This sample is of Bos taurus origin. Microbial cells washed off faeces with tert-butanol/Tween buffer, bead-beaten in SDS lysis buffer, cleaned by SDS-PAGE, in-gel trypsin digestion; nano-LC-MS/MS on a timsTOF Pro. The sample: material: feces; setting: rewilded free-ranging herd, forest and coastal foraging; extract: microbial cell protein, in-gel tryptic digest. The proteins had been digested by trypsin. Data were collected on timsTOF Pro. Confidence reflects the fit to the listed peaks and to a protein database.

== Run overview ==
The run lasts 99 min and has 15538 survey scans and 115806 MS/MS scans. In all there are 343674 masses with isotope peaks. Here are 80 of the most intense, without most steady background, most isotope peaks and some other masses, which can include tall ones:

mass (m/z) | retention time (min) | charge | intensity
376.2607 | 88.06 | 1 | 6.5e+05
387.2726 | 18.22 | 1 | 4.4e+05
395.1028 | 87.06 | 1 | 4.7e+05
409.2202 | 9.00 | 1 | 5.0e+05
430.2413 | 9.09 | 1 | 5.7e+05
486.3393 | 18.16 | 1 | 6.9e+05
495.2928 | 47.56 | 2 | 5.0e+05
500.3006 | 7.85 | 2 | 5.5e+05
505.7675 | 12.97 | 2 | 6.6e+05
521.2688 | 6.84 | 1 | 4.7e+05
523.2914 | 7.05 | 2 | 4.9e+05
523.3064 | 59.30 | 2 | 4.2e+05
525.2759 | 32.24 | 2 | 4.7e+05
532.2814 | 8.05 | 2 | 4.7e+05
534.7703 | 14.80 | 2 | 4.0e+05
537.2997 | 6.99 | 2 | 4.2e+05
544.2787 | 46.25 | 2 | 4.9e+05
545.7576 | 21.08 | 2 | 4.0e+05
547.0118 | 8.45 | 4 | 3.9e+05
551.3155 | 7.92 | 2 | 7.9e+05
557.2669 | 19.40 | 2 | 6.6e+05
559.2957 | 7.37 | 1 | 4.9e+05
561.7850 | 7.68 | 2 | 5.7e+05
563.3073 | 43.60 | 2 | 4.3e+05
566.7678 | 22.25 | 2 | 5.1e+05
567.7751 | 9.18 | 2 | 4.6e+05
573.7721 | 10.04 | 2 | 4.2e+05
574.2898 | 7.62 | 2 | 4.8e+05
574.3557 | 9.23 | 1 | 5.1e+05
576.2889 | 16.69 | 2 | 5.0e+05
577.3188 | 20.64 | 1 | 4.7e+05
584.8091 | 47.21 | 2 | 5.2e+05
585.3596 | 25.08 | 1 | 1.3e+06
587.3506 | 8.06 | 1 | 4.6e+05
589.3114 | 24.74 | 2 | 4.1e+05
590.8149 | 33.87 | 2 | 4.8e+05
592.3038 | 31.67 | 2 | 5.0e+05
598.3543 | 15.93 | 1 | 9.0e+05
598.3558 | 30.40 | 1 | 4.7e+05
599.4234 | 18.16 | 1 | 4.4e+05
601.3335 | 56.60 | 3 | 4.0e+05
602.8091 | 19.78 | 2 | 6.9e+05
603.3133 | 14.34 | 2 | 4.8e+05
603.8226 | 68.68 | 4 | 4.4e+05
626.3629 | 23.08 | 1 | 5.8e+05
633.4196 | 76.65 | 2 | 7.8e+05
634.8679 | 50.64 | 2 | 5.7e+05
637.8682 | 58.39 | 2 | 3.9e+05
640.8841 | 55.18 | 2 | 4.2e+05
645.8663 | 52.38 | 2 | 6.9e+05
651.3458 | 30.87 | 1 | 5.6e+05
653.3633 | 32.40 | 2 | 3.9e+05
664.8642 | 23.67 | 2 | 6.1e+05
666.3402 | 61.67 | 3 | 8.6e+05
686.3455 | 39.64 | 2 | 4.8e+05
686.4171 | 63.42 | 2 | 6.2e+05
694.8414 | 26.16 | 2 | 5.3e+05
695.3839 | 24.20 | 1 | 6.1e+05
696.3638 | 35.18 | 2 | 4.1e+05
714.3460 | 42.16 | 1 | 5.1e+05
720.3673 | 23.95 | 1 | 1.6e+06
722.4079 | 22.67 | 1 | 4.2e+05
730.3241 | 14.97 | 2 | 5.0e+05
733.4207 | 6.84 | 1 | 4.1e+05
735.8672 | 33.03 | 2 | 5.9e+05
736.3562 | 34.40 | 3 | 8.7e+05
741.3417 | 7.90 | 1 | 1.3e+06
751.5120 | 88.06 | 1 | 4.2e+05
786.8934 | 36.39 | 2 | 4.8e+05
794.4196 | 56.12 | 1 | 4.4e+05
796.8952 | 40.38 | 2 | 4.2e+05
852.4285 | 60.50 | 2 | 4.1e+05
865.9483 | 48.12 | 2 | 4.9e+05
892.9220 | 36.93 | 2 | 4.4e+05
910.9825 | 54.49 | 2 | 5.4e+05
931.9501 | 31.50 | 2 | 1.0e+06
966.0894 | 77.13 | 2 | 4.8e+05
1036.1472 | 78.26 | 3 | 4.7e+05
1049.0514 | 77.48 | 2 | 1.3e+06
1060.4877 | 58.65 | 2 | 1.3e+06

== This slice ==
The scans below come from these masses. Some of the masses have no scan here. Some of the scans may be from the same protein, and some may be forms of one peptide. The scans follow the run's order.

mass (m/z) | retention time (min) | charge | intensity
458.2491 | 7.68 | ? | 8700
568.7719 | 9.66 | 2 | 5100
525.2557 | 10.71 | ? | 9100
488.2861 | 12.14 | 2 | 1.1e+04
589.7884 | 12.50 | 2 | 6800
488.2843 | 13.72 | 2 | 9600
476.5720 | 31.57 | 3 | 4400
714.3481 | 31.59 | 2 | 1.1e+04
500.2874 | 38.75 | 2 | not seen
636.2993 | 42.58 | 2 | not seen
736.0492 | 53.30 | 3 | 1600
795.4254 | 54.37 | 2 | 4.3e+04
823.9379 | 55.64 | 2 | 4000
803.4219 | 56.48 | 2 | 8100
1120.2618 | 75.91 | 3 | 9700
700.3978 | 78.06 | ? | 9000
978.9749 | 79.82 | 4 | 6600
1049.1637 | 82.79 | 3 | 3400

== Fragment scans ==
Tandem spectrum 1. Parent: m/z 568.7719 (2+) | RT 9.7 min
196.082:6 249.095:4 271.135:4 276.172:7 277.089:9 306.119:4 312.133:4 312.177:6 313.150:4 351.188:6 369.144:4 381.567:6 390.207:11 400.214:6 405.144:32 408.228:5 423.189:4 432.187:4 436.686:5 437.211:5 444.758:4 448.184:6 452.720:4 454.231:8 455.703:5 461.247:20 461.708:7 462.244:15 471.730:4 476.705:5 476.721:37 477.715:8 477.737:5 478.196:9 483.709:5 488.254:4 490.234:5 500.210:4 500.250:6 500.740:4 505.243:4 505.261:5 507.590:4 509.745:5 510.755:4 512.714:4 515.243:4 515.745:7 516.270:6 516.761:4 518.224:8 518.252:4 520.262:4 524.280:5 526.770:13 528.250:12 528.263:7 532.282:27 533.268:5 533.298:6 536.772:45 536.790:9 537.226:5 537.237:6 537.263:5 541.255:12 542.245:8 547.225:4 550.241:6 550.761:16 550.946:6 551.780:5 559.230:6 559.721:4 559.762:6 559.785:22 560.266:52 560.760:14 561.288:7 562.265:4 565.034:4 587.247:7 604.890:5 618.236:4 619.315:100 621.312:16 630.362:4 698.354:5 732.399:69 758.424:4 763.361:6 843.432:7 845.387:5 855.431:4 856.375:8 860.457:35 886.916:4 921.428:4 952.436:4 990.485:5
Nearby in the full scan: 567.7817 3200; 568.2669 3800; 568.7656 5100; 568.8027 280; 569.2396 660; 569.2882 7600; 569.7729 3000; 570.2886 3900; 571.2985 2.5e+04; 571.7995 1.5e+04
Proposed peptide: M[+15.9949]EQLSAANTR, 0.99
Protein: Leukocyte elastase inhibitor (SERPINB1, Q1JPB0)
Peak identities: 249.095 = a2, 277.089 = b2, 390.207 = y3, 405.144 = b3, 454.231 = b4-CH4SO, 461.247 = y4, 490.234 = a4, 500.210 = b4-H2O, 518.224 = b4, 532.282 = y5, 536.772 = prec-CH4SO²⁺, 559.762 = prec-H2O²⁺, 560.266 = prec-NH3²⁺, 587.247 = b5-H2O, 619.315 = y6, 732.399 = y7, 843.432 = y8-NH3, 860.457 = y8

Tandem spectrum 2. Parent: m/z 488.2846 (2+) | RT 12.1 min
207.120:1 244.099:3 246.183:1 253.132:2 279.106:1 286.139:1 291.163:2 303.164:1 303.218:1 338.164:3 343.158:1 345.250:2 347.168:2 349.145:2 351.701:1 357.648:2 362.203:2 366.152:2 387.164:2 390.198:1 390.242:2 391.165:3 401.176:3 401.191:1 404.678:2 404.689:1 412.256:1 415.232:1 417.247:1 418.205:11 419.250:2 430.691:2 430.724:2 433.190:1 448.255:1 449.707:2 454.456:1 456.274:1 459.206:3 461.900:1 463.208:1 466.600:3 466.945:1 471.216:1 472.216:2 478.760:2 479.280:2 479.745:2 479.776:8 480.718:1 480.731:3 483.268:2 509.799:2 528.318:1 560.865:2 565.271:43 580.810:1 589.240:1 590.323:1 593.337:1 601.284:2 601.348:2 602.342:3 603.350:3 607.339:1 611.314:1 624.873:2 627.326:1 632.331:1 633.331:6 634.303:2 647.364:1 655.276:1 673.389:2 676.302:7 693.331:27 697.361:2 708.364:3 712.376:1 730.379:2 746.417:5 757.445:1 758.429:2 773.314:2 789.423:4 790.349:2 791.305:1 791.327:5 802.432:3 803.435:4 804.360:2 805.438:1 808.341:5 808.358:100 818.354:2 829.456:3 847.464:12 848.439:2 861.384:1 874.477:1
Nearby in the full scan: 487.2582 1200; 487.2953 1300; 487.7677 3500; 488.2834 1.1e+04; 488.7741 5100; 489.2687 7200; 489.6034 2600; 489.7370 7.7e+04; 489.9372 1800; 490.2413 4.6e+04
Proposed peptide: KTINAW[+15.9949]VK, 0.40
Protein: Leukocyte elastase inhibitor (SERPINB1, Q1JPB0), if the peptide is right
Peak identities: 246.183 = y2, 415.232 = b7²⁺, 448.255 = y3, 479.280 = prec-H2O²⁺, 479.776 = prec-NH3²⁺, 528.318 = b5, 633.331 = y5, 712.376 = b6-H2O, 730.379 = b6, 746.417 = y6, 829.456 = b7, 847.464 = y7

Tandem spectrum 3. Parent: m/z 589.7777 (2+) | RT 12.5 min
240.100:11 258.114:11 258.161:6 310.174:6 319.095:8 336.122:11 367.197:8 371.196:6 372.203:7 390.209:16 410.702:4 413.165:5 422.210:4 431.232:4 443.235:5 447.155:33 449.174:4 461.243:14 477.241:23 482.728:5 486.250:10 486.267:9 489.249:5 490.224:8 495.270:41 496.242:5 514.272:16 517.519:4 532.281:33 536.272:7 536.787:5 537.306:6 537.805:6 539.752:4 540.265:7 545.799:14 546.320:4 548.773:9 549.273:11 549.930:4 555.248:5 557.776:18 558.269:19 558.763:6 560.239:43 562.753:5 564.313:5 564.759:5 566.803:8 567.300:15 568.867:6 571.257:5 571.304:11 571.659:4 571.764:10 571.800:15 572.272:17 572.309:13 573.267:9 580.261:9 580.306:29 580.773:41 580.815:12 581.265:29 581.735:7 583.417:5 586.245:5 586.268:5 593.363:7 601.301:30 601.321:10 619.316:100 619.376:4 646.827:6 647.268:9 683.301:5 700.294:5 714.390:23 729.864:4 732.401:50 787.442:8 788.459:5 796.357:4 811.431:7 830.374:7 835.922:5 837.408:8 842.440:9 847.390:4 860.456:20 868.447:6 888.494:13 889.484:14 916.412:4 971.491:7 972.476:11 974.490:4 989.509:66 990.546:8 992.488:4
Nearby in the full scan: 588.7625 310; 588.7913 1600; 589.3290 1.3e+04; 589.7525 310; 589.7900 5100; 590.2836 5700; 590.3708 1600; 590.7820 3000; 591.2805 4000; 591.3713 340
Against scan 1, the neutral mass is about 42.01 Da heavier. Shared peaks include scan 1's y3, y4, y5, y6, y7 and y8. Shifted by that mass: scan 1's b2 to 319.095, b3 to 447.155, b4 to 560.239.
Proposed peptide: [+42.0106]-M[+15.9949]EQLSAANTR, 0.99
Protein: Leukocyte elastase inhibitor (SERPINB1, Q1JPB0)
Peak identities: 258.161 = y2-H2O, 319.095 = b2, 372.203 = y3-H2O, 390.209 = y3, 443.235 = y4-H2O, 447.155 = b3, 461.243 = y4, 486.250 = y9-H2O²⁺, 496.242 = b4-CH4SO, 514.272 = y5-H2O, 532.281 = y5, 557.776 = prec-CH4SO²⁺, 560.239 = b4, 580.773 = prec-H2O²⁺, 581.265 = prec-NH3²⁺, 601.301 = y6-H2O, 619.316 = y6, 647.268 = b5, 700.294 = b6-H2O, 714.390 = y7-H2O, 732.401 = y7, 842.440 = y8-H2O, 860.456 = y8, 971.491 = y9-H2O, 972.476 = y9-NH3, 989.509 = y9

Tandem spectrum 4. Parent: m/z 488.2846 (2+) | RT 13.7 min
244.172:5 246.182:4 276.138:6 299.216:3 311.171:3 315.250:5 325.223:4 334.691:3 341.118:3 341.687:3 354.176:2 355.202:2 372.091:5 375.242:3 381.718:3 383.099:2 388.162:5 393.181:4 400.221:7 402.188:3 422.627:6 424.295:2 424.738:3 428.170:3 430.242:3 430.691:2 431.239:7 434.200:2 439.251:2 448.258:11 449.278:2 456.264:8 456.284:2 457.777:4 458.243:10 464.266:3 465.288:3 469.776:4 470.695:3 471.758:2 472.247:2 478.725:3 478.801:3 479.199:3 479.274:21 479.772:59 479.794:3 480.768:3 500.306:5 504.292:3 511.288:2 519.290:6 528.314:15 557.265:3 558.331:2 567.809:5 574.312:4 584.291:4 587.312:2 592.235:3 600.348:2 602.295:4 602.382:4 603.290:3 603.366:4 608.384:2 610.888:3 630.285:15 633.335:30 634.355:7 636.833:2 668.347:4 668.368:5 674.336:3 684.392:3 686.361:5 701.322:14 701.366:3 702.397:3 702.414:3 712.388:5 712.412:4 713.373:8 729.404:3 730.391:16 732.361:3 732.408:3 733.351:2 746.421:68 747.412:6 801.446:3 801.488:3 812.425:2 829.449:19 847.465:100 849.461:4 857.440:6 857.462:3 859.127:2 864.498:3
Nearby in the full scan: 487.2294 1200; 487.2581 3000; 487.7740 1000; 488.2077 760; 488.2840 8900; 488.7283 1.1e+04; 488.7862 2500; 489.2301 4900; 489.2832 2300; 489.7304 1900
Proposed peptide: KTINAW[+15.9949]VK, 0.90
Protein: Leukocyte elastase inhibitor (SERPINB1, Q1JPB0)
Peak identities: 246.182 = y2, 325.223 = b3-H2O, 388.162 = internal-NAW[+15.9949], 400.221 = internal-TINA, 430.242 = y3-H2O, 448.258 = y3, 479.274 = prec-H2O²⁺, 479.772 = prec-NH3²⁺, 511.288 = b5-NH3, 519.290 = y4, 528.314 = b5, 633.335 = y5, 702.397 = a6, 712.388 = b6-H2O, 713.373 = b6-NH3, 729.404 = y6-NH3, 730.391 = b6, 746.421 = y6, 812.425 = b7-NH3, 829.449 = b7, 847.465 = y7

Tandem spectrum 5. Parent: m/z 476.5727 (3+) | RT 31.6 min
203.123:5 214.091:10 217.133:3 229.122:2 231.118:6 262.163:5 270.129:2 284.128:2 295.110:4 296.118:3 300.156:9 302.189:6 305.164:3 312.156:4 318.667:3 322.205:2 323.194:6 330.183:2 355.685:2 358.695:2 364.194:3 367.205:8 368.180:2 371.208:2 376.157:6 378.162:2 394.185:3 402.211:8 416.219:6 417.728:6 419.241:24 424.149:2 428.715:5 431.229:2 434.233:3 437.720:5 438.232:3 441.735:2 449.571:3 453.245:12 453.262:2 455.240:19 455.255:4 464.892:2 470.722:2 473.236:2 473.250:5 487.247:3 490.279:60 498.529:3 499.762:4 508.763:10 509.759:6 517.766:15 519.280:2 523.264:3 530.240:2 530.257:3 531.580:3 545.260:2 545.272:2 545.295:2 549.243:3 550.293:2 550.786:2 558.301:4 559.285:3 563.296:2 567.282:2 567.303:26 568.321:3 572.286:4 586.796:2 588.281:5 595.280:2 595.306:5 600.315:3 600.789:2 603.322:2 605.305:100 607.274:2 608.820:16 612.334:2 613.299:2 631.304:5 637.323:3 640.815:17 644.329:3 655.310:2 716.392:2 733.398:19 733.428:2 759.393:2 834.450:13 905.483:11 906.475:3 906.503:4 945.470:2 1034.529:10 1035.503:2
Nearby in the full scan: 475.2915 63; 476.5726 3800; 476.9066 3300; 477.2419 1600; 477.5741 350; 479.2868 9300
Proposed peptide: FM[+15.9949]VEATKDAPFR, 0.99
Protein: Leukocyte elastase inhibitor (SERPINB1, Q1JPB0)
Peak identities: 295.110 = b2, 300.156 = internal-VEA, 305.164 = y2-NH3, 330.183 = b3-CH4SO, 358.695 = y6-NH3²⁺, 367.205 = y6²⁺, 376.157 = internal-M[+15.9949]VE, 394.185 = b3, 402.211 = y3-NH3, 417.728 = y7²⁺, 419.241 = y3, 453.245 = y8²⁺, 455.240 = prec-CH4SO³⁺, 473.250 = y4-NH3, 490.279 = y4, 508.763 = y9-H2O²⁺, 517.766 = y9²⁺, 545.260 = b10-NH3²⁺, 558.301 = y10-H2O²⁺, 567.303 = y10²⁺, 588.281 = y5-NH3, 605.305 = y5, 608.820 = y11-CH4SO²⁺, 640.815 = y11²⁺, 733.398 = y6, 834.450 = y7, 905.483 = y8, 945.470 = b9-CH4SO, 1034.529 = y9

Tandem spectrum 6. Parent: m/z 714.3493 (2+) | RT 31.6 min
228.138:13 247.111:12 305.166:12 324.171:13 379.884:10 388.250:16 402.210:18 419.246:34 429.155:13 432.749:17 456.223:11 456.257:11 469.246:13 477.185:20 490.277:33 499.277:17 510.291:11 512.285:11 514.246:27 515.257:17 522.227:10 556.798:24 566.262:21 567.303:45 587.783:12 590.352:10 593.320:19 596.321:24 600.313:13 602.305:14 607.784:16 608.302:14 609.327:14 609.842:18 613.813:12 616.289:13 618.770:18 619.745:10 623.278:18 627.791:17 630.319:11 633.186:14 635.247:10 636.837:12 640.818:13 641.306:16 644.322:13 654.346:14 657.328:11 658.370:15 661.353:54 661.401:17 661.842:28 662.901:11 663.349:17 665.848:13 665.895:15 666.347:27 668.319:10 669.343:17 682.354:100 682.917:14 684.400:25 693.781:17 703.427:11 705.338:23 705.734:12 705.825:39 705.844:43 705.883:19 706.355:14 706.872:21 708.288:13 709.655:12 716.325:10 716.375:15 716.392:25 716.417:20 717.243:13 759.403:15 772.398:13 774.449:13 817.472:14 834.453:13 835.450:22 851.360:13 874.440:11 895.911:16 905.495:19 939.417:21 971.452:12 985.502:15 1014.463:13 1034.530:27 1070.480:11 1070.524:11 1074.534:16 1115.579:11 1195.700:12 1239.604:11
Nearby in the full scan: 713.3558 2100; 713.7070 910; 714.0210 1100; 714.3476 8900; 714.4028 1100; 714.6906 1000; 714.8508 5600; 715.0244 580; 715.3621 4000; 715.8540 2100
The same neutral mass as scan 5, in a different charge state and at about the same time. Shared peaks include that scan's y3, y4, y7, y8, y9, y10²⁺ and y11²⁺.
Proposed peptide: FM[+15.9949]VEATKDAPFR, 0.99
Protein: Leukocyte elastase inhibitor (SERPINB1, Q1JPB0)
Peak identities: 305.166 = y2-NH3, 402.210 = y3-NH3, 419.246 = y3, 490.277 = y4, 567.303 = y10²⁺, 640.818 = y11²⁺, 682.354 = prec-CH4SO²⁺, 705.338 = prec-H2O²⁺, 705.844 = prec-NH3²⁺, 716.375 = y6-NH3, 759.403 = b7-CH4SO, 834.453 = y7, 874.440 = b8-CH4SO, 905.495 = y8, 1034.530 = y9, 1115.579 = y10-H2O

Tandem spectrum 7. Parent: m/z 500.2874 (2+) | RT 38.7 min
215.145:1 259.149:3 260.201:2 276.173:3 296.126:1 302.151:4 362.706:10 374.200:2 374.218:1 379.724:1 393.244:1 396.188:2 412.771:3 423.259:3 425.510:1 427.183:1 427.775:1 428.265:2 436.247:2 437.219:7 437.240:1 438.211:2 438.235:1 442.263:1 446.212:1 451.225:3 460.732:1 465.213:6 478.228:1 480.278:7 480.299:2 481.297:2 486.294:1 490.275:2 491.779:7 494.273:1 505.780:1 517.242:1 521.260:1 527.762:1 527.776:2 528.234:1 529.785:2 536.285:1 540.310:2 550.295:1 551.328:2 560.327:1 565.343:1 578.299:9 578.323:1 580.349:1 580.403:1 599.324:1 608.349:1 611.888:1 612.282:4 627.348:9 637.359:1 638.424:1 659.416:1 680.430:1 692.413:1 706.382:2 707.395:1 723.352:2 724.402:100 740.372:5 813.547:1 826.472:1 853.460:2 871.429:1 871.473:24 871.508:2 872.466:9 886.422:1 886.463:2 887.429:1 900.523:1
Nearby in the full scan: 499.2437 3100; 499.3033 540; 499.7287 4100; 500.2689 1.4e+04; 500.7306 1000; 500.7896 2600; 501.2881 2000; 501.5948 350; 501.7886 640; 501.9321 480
Proposed peptide: KFPFGYIK, 0.99
Protein: Leukocyte elastase inhibitor (SERPINB1, Q1JPB0)
Peak identities: 259.149 = b2-NH3, 260.201 = y2, 276.173 = b2, 302.151 = internal-PFG, 362.706 = y6²⁺, 423.259 = y3, 436.247 = y7²⁺, 465.213 = internal-PFGY, 480.278 = y4, 491.779 = prec-NH3²⁺, 578.299 = internal-PFGYI, 627.348 = y5, 723.352 = b6-NH3, 724.402 = y6, 740.372 = b6, 853.460 = b7, 871.473 = y7

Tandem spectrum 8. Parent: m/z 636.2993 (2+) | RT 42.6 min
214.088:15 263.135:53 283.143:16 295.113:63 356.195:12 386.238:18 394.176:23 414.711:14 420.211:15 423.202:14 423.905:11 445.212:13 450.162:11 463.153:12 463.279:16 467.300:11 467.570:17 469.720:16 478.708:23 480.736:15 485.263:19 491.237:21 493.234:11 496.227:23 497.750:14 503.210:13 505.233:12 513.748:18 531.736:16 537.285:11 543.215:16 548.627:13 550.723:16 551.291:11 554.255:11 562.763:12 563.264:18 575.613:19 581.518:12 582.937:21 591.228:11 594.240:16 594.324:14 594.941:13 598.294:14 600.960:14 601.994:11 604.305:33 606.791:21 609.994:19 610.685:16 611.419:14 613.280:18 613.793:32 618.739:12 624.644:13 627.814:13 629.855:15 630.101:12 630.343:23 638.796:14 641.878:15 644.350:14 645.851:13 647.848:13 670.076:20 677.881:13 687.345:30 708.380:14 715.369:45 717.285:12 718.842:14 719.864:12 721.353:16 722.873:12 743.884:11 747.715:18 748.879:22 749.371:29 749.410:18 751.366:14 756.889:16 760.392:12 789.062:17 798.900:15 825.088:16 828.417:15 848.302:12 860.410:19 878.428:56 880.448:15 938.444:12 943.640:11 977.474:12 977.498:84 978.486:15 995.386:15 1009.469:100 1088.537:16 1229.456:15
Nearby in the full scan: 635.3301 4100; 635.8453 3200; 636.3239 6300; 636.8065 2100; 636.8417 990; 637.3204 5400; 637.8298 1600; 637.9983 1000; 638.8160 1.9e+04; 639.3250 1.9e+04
Compared with scan 5, this peptide measures about 156.11 Da lighter. Recurring here: scan 5's b2 and b3. Shifted by that mass, divided by the ion's charge: that scan's y3 to 263.135 (y2 here), y8 to 749.371 (y7 here), y9 to 878.428 (y8 here), y11²⁺ to 562.763 (y10²⁺ here).
Proposed peptide: FM[+15.9949]VEATKDAPF, 0.98
Protein: Leukocyte elastase inhibitor (SERPINB1, Q1JPB0)
Peak identities: 263.135 = y2, 295.113 = b2, 394.176 = b3, 469.720 = b8²⁺, 480.736 = y9-NH3²⁺, 496.227 = b9-H2O²⁺, 505.233 = b9²⁺, 554.255 = y10-NH3²⁺, 562.763 = y10²⁺, 604.305 = prec-CH4SO²⁺, 749.371 = y7, 860.410 = y8-H2O, 878.428 = y8, 938.444 = b8, 977.498 = y9, 1009.469 = b9

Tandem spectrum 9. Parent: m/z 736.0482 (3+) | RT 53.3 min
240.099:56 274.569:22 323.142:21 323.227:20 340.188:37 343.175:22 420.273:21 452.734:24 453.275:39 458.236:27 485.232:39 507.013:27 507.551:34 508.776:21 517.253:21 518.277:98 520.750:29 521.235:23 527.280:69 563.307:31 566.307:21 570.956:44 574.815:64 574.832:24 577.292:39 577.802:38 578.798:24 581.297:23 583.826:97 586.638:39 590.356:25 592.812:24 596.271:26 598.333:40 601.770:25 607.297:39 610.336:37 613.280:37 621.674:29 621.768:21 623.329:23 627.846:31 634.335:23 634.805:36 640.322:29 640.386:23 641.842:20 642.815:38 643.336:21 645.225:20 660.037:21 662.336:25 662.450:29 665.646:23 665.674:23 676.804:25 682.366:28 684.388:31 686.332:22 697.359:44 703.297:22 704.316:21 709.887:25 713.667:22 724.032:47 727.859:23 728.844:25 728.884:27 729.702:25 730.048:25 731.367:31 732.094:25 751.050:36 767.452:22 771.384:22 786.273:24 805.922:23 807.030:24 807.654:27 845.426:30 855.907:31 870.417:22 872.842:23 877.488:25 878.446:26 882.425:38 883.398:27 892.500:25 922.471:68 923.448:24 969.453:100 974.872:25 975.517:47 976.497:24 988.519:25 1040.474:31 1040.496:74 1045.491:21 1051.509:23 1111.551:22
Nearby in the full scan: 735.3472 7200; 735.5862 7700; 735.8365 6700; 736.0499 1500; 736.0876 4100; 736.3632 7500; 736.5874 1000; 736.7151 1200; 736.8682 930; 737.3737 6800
Proposed peptide: EQTGGKIPELLASGM[+31.9898]VDSLTK, 0.30
Protein: Leukocyte elastase inhibitor (SERPINB1, Q1JPB0), if the peptide is right
Peak identities: 240.099 = b2-H2O, 340.188 = internal-IPE, 485.232 = y9²⁺, 518.277 = b10-H2O²⁺, 520.750 = y10²⁺, 527.280 = b10²⁺, 563.307 = y5, 574.815 = b11-H2O²⁺, 577.292 = y11²⁺, 583.826 = b11²⁺, 610.336 = b12-H2O²⁺, 682.366 = b14-H2O²⁺, 697.359 = b7-NH3, 730.048 = prec-H2O³⁺, 882.425 = y8, 922.471 = b9-H2O, 923.448 = b18²⁺, 969.453 = y9, 1040.496 = y10

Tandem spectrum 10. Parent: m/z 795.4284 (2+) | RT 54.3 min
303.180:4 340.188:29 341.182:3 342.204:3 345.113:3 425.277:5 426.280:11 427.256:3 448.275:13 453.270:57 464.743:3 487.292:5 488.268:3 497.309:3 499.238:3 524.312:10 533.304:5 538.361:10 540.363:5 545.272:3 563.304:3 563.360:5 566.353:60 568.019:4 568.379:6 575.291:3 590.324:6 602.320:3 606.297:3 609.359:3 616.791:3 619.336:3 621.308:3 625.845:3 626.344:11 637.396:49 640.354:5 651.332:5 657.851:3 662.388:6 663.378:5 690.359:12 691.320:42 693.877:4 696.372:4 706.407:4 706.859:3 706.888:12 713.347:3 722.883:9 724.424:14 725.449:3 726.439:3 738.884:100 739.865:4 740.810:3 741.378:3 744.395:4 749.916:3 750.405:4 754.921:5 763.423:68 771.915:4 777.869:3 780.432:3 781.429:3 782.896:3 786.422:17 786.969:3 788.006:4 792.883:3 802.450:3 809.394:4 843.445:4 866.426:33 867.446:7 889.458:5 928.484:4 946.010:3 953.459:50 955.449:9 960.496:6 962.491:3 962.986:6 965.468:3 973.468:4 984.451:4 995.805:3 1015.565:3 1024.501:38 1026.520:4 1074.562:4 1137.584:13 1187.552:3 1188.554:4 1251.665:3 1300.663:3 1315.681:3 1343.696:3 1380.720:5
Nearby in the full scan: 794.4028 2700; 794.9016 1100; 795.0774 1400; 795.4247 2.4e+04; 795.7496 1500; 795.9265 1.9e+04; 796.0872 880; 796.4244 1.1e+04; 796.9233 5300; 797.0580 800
Proposed peptide: IPELLASGM[+15.9949]VDSLTK, 0.99
Protein: Leukocyte elastase inhibitor (SERPINB1, Q1JPB0)
Peak identities: 340.188 = b3, 425.277 = a4, 427.256 = internal-ELLA, 448.275 = y4, 453.270 = b4, 524.312 = internal-PELLA, 538.361 = a5, 563.304 = y5, 566.353 = b5, 625.845 = y12²⁺, 637.396 = b6, 690.359 = y13²⁺, 706.407 = b7-H2O, 706.888 = y14-CH4SO²⁺, 724.424 = b7, 738.884 = y14²⁺, 763.423 = b8-H2O, 786.422 = prec-H2O²⁺, 809.394 = y7, 866.426 = y8, 889.458 = y9-CH4SO, 928.484 = b9, 953.459 = y9, 960.496 = y10-CH4SO, 1024.501 = y10, 1137.584 = y11

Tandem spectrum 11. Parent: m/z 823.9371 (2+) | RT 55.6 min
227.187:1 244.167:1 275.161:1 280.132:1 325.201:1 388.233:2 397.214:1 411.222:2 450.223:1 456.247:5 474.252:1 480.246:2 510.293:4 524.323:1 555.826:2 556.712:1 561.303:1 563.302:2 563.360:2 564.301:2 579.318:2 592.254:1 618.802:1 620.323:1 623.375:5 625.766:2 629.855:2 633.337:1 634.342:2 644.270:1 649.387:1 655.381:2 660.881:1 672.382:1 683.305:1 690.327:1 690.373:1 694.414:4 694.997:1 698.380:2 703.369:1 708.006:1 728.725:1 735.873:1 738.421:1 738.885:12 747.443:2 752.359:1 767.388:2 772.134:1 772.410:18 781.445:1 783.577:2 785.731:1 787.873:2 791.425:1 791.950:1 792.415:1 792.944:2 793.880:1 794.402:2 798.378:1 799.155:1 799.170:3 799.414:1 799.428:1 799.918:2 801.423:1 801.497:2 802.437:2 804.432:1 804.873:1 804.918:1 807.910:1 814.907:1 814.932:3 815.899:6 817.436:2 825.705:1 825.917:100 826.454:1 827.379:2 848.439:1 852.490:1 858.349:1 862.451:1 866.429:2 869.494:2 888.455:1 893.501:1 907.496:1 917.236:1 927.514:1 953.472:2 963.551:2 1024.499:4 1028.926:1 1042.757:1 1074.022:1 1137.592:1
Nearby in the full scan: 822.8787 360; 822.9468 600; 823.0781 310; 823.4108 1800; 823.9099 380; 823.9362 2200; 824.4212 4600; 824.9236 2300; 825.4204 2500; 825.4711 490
Proposed peptide: [+57.0215]-IPELLASGM[+15.9949]VDSLTK, 0.40
Protein: Leukocyte elastase inhibitor (SERPINB1, Q1JPB0), if the peptide is right
Peak identities: 510.293 = b4, 563.302 = y5, 623.375 = b5, 694.414 = b6, 738.885 = y14²⁺, 781.445 = b7, 802.437 = y8-CH4SO, 814.932 = prec-H2O²⁺, 866.429 = y8, 1024.499 = y10, 1137.592 = y11

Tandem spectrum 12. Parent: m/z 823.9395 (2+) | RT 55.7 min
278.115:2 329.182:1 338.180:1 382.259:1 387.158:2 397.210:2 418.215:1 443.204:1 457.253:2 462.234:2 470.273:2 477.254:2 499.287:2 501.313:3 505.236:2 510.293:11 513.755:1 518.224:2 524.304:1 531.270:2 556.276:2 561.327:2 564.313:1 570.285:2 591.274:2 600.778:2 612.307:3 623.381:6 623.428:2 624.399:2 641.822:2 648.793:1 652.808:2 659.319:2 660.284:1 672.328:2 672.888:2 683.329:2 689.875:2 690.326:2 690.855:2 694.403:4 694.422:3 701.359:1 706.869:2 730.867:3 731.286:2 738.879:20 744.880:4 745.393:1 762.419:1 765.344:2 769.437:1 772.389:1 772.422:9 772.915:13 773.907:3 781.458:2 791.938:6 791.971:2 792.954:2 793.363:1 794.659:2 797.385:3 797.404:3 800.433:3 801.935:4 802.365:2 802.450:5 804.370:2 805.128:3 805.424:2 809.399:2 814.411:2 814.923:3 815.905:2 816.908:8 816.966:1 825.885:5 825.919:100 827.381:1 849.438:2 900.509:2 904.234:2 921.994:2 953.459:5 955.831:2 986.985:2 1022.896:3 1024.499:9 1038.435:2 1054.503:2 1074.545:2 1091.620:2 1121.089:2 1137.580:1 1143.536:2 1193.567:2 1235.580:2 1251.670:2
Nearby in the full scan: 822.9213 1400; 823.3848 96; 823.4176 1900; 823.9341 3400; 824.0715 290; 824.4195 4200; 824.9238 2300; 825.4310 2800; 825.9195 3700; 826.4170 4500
Compared with scan 10, the neutral mass is about 57.02 Da heavier. The peaks in common include that scan's y7, y9, y10, y11 and y14²⁺. Moved by the same mass: that scan's b3 to 397.210, b4 to 510.293, b5 to 623.381, b6 to 694.422, b7 to 781.458.
Proposed peptide: [+57.0215]-IPELLASGM[+15.9949]VDSLTK, 0.90
Protein: Leukocyte elastase inhibitor (SERPINB1, Q1JPB0)
Peak identities: 397.210 = b3, 510.293 = b4, 623.381 = b5, 694.422 = b6, 738.879 = y14²⁺, 781.458 = b7, 791.938 = prec-CH4SO²⁺, 809.399 = y7, 814.923 = prec-H2O²⁺, 953.459 = y9, 1024.499 = y10, 1137.580 = y11

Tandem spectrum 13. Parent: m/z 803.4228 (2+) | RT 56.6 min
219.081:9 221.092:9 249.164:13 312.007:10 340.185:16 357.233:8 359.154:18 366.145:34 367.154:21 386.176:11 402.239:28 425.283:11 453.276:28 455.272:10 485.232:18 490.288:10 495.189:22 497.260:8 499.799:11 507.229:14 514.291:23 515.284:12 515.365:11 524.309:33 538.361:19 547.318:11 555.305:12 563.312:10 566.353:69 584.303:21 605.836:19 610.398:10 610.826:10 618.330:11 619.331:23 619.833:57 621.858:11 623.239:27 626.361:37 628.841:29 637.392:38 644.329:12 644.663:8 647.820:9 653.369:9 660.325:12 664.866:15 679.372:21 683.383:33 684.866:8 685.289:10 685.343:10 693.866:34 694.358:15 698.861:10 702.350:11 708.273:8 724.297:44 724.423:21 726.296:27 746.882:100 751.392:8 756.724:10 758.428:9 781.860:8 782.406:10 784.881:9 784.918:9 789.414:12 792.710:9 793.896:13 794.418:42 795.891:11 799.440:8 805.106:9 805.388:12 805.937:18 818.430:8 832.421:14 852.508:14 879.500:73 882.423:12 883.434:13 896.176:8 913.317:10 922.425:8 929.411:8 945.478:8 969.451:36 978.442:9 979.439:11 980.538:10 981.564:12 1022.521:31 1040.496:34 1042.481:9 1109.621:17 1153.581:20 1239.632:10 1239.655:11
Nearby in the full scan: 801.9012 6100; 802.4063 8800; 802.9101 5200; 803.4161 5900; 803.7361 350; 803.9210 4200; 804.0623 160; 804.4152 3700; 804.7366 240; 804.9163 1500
Proposed peptide: IPELLASGM[+31.9898]VDSLTK, 0.50
Protein: Leukocyte elastase inhibitor (SERPINB1, Q1JPB0), if the peptide is right
Peak identities: 340.185 = b3, 453.276 = b4, 485.232 = y9²⁺, 524.309 = internal-PELLA, 538.361 = a5, 563.312 = y5, 566.353 = b5, 637.392 = b6, 724.423 = b7, 746.882 = y14²⁺, 794.418 = prec-H2O²⁺, 882.423 = y8, 969.451 = y9, 1040.496 = y10, 1153.581 = y11

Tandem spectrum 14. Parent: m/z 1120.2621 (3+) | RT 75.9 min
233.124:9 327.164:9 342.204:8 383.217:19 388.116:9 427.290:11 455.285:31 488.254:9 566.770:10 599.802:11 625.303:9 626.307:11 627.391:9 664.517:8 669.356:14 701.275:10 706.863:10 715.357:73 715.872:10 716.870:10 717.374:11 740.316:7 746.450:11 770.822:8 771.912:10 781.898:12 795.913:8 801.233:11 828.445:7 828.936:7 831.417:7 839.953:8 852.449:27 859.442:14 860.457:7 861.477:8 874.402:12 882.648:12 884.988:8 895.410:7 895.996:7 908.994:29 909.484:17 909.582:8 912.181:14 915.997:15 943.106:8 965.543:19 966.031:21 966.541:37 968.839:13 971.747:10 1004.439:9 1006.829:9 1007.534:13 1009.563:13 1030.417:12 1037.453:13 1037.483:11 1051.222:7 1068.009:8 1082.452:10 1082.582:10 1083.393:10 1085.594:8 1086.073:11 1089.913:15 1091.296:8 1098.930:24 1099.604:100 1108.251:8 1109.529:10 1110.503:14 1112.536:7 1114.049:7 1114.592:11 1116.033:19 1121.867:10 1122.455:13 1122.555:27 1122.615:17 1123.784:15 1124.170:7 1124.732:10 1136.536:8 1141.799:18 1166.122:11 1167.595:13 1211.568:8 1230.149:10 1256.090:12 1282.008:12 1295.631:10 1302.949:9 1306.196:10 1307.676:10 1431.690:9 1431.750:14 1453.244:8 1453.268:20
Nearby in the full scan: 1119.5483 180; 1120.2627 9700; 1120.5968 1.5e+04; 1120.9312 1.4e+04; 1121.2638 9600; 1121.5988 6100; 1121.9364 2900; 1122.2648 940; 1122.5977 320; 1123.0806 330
Proposed peptide: VLELPYEGKDLSM[+15.9949]VILLPDDIQDEATGLKK, 0.90
Protein: Leukocyte elastase inhibitor (SERPINB1, Q1JPB0)
Peak identities: 342.204 = b3, 427.290 = a4, 455.285 = b4, 715.357 = y13²⁺, 746.450 = y7, 771.912 = y14²⁺, 795.913 = b14²⁺, 828.445 = y15²⁺, 852.449 = b15²⁺, 861.477 = y8, 884.988 = y16²⁺, 908.994 = b16²⁺, 965.543 = b17²⁺, 1085.594 = y10-NH3, 1098.930 = prec-CH4SO³⁺, 1099.604 = y20-NH3²⁺, 1114.592 = prec-NH3³⁺

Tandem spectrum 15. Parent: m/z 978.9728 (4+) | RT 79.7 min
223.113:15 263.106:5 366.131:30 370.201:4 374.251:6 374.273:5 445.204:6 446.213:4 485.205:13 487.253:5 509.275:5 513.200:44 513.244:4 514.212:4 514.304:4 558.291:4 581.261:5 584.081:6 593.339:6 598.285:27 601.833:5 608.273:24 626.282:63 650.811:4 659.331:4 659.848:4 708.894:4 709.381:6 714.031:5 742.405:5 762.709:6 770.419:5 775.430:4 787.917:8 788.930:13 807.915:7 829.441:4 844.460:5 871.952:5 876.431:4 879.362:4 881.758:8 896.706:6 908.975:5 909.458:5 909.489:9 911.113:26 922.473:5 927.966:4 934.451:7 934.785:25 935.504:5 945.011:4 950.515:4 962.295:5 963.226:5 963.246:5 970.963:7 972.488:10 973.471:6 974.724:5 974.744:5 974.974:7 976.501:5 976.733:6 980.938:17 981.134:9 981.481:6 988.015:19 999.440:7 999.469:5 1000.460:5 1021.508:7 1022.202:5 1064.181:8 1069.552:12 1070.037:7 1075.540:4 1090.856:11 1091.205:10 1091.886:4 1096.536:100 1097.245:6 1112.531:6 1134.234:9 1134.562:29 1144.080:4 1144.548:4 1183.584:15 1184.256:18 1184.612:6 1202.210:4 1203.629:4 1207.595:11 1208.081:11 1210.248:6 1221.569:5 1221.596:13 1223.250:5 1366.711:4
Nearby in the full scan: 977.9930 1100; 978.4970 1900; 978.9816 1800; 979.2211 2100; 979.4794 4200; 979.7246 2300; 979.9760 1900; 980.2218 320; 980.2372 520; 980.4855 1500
Proposed peptide: SYDFLPEFLASTQEM[+15.9949]YSAELASVDFLRAPEDARK, 0.99
Protein: Leukocyte elastase inhibitor (SERPINB1, Q1JPB0)
Peak identities: 366.131 = b3, 374.251 = y3, 485.205 = a4, 487.253 = internal-FLPE, 513.200 = b4, 558.291 = internal-PEFLA, 598.285 = a5, 601.833 = y10²⁺, 608.273 = b5-H2O, 626.282 = b5, 708.894 = y12²⁺, 787.917 = y14²⁺, 844.460 = y15²⁺, 881.758 = y23³⁺, 908.975 = y16²⁺, 934.451 = y25³⁺, 935.504 = y17-H2O²⁺, 974.724 = prec-NH3⁴⁺, 974.974 = prec-NH3⁴⁺ 13C, 988.015 = y18²⁺, 999.440 = b8, 1064.181 = y28³⁺, 1069.552 = y19²⁺, 1096.536 = y29³⁺, 1112.531 = b9, 1134.234 = y30³⁺, 1134.562 = y20-NH3²⁺, 1183.584 = b10, 1207.595 = y21²⁺, 1221.596 = y32³⁺

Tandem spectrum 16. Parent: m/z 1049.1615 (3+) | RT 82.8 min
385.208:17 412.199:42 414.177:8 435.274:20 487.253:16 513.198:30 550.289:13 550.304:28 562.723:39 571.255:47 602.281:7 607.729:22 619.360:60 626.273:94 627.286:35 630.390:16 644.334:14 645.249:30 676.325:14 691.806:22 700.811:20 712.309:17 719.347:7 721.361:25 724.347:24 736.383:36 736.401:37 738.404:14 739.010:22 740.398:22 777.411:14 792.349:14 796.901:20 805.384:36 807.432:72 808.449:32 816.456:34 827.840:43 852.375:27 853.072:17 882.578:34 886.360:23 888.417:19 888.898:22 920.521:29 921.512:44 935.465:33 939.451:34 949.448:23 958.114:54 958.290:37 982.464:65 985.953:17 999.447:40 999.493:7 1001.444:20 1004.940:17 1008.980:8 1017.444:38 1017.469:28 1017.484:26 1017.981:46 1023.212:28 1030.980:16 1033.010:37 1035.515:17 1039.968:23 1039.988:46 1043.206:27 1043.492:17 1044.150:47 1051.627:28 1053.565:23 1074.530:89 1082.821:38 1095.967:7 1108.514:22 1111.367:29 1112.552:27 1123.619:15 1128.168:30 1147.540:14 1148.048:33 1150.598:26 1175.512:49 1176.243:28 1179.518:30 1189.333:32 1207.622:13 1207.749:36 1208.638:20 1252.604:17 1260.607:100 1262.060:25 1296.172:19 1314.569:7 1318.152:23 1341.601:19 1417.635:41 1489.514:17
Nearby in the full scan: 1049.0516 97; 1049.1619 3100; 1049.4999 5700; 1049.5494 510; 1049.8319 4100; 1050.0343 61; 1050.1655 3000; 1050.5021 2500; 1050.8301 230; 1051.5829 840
Relative to scan 15, the neutral mass is about 767.40 Da lighter. Shared peaks include that scan's b4, b5, b8 and b9.
Proposed peptide: SYDFLPEFLASTQEM[+15.9949]YSAELASVDFLR, 0.90
Protein: Leukocyte elastase inhibitor (SERPINB1, Q1JPB0)
Peak identities: 385.208 = internal-AELA, 435.274 = y3, 487.253 = internal-FLPE, 513.198 = b4, 550.304 = y4, 626.273 = b5, 736.401 = y6, 807.432 = y7, 852.375 = b7, 920.521 = y8, 999.447 = b8, 1008.980 = y18-NH3²⁺, 1017.484 = y18²⁺, 1017.981 = y18²⁺ 13C, 1043.492 = prec-NH3³⁺, 1112.552 = b9, 1147.540 = y20²⁺, 1148.048 = y20²⁺ 13C, 1207.622 = y11, 1252.604 = b11-H2O, 1260.607 = y22²⁺

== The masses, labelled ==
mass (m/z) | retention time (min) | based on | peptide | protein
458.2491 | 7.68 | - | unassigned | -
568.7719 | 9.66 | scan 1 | M[+15.9949]EQLSAANTR | SERPINB1
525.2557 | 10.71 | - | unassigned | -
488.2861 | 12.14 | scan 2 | KTINAW[+15.9949]VK (only a guess) | SERPINB1, if the peptide is right
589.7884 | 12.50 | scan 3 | [+42.0106]-M[+15.9949]EQLSAANTR | SERPINB1
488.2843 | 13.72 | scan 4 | KTINAW[+15.9949]VK | SERPINB1
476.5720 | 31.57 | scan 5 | FM[+15.9949]VEATKDAPFR | SERPINB1
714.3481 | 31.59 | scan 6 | FM[+15.9949]VEATKDAPFR | SERPINB1
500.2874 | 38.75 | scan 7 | KFPFGYIK | SERPINB1
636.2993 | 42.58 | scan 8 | FM[+15.9949]VEATKDAPF | SERPINB1
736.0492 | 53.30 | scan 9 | EQTGGKIPELLASGM[+31.9898]VDSLTK (only a guess) | SERPINB1, if the peptide is right
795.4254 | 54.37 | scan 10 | IPELLASGM[+15.9949]VDSLTK | SERPINB1
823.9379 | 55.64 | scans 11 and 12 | [+57.0215]-IPELLASGM[+15.9949]VDSLTK | SERPINB1
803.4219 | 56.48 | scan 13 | IPELLASGM[+31.9898]VDSLTK (only a guess) | SERPINB1, if the peptide is right
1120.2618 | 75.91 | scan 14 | VLELPYEGKDLSM[+15.9949]VILLPDDIQDEATGLKK | SERPINB1
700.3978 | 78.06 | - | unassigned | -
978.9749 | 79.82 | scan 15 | SYDFLPEFLASTQEM[+15.9949]YSAELASVDFLRAPEDARK | SERPINB1
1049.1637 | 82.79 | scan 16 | SYDFLPEFLASTQEM[+15.9949]YSAELASVDFLR | SERPINB1

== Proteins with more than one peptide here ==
- Scans 1, 3, 4, 5, 6, 7, 8, 10, 12, 14, 15 and 16: 9 peptides of Leukocyte elastase inhibitor (SERPINB1, Q1JPB0). These scans cover residues 1-10, 96-136, 143-157, 174-185, 202-209 and 215-244 of its 377 residues. Scans 2, 9, 11 and 13 may belong here too.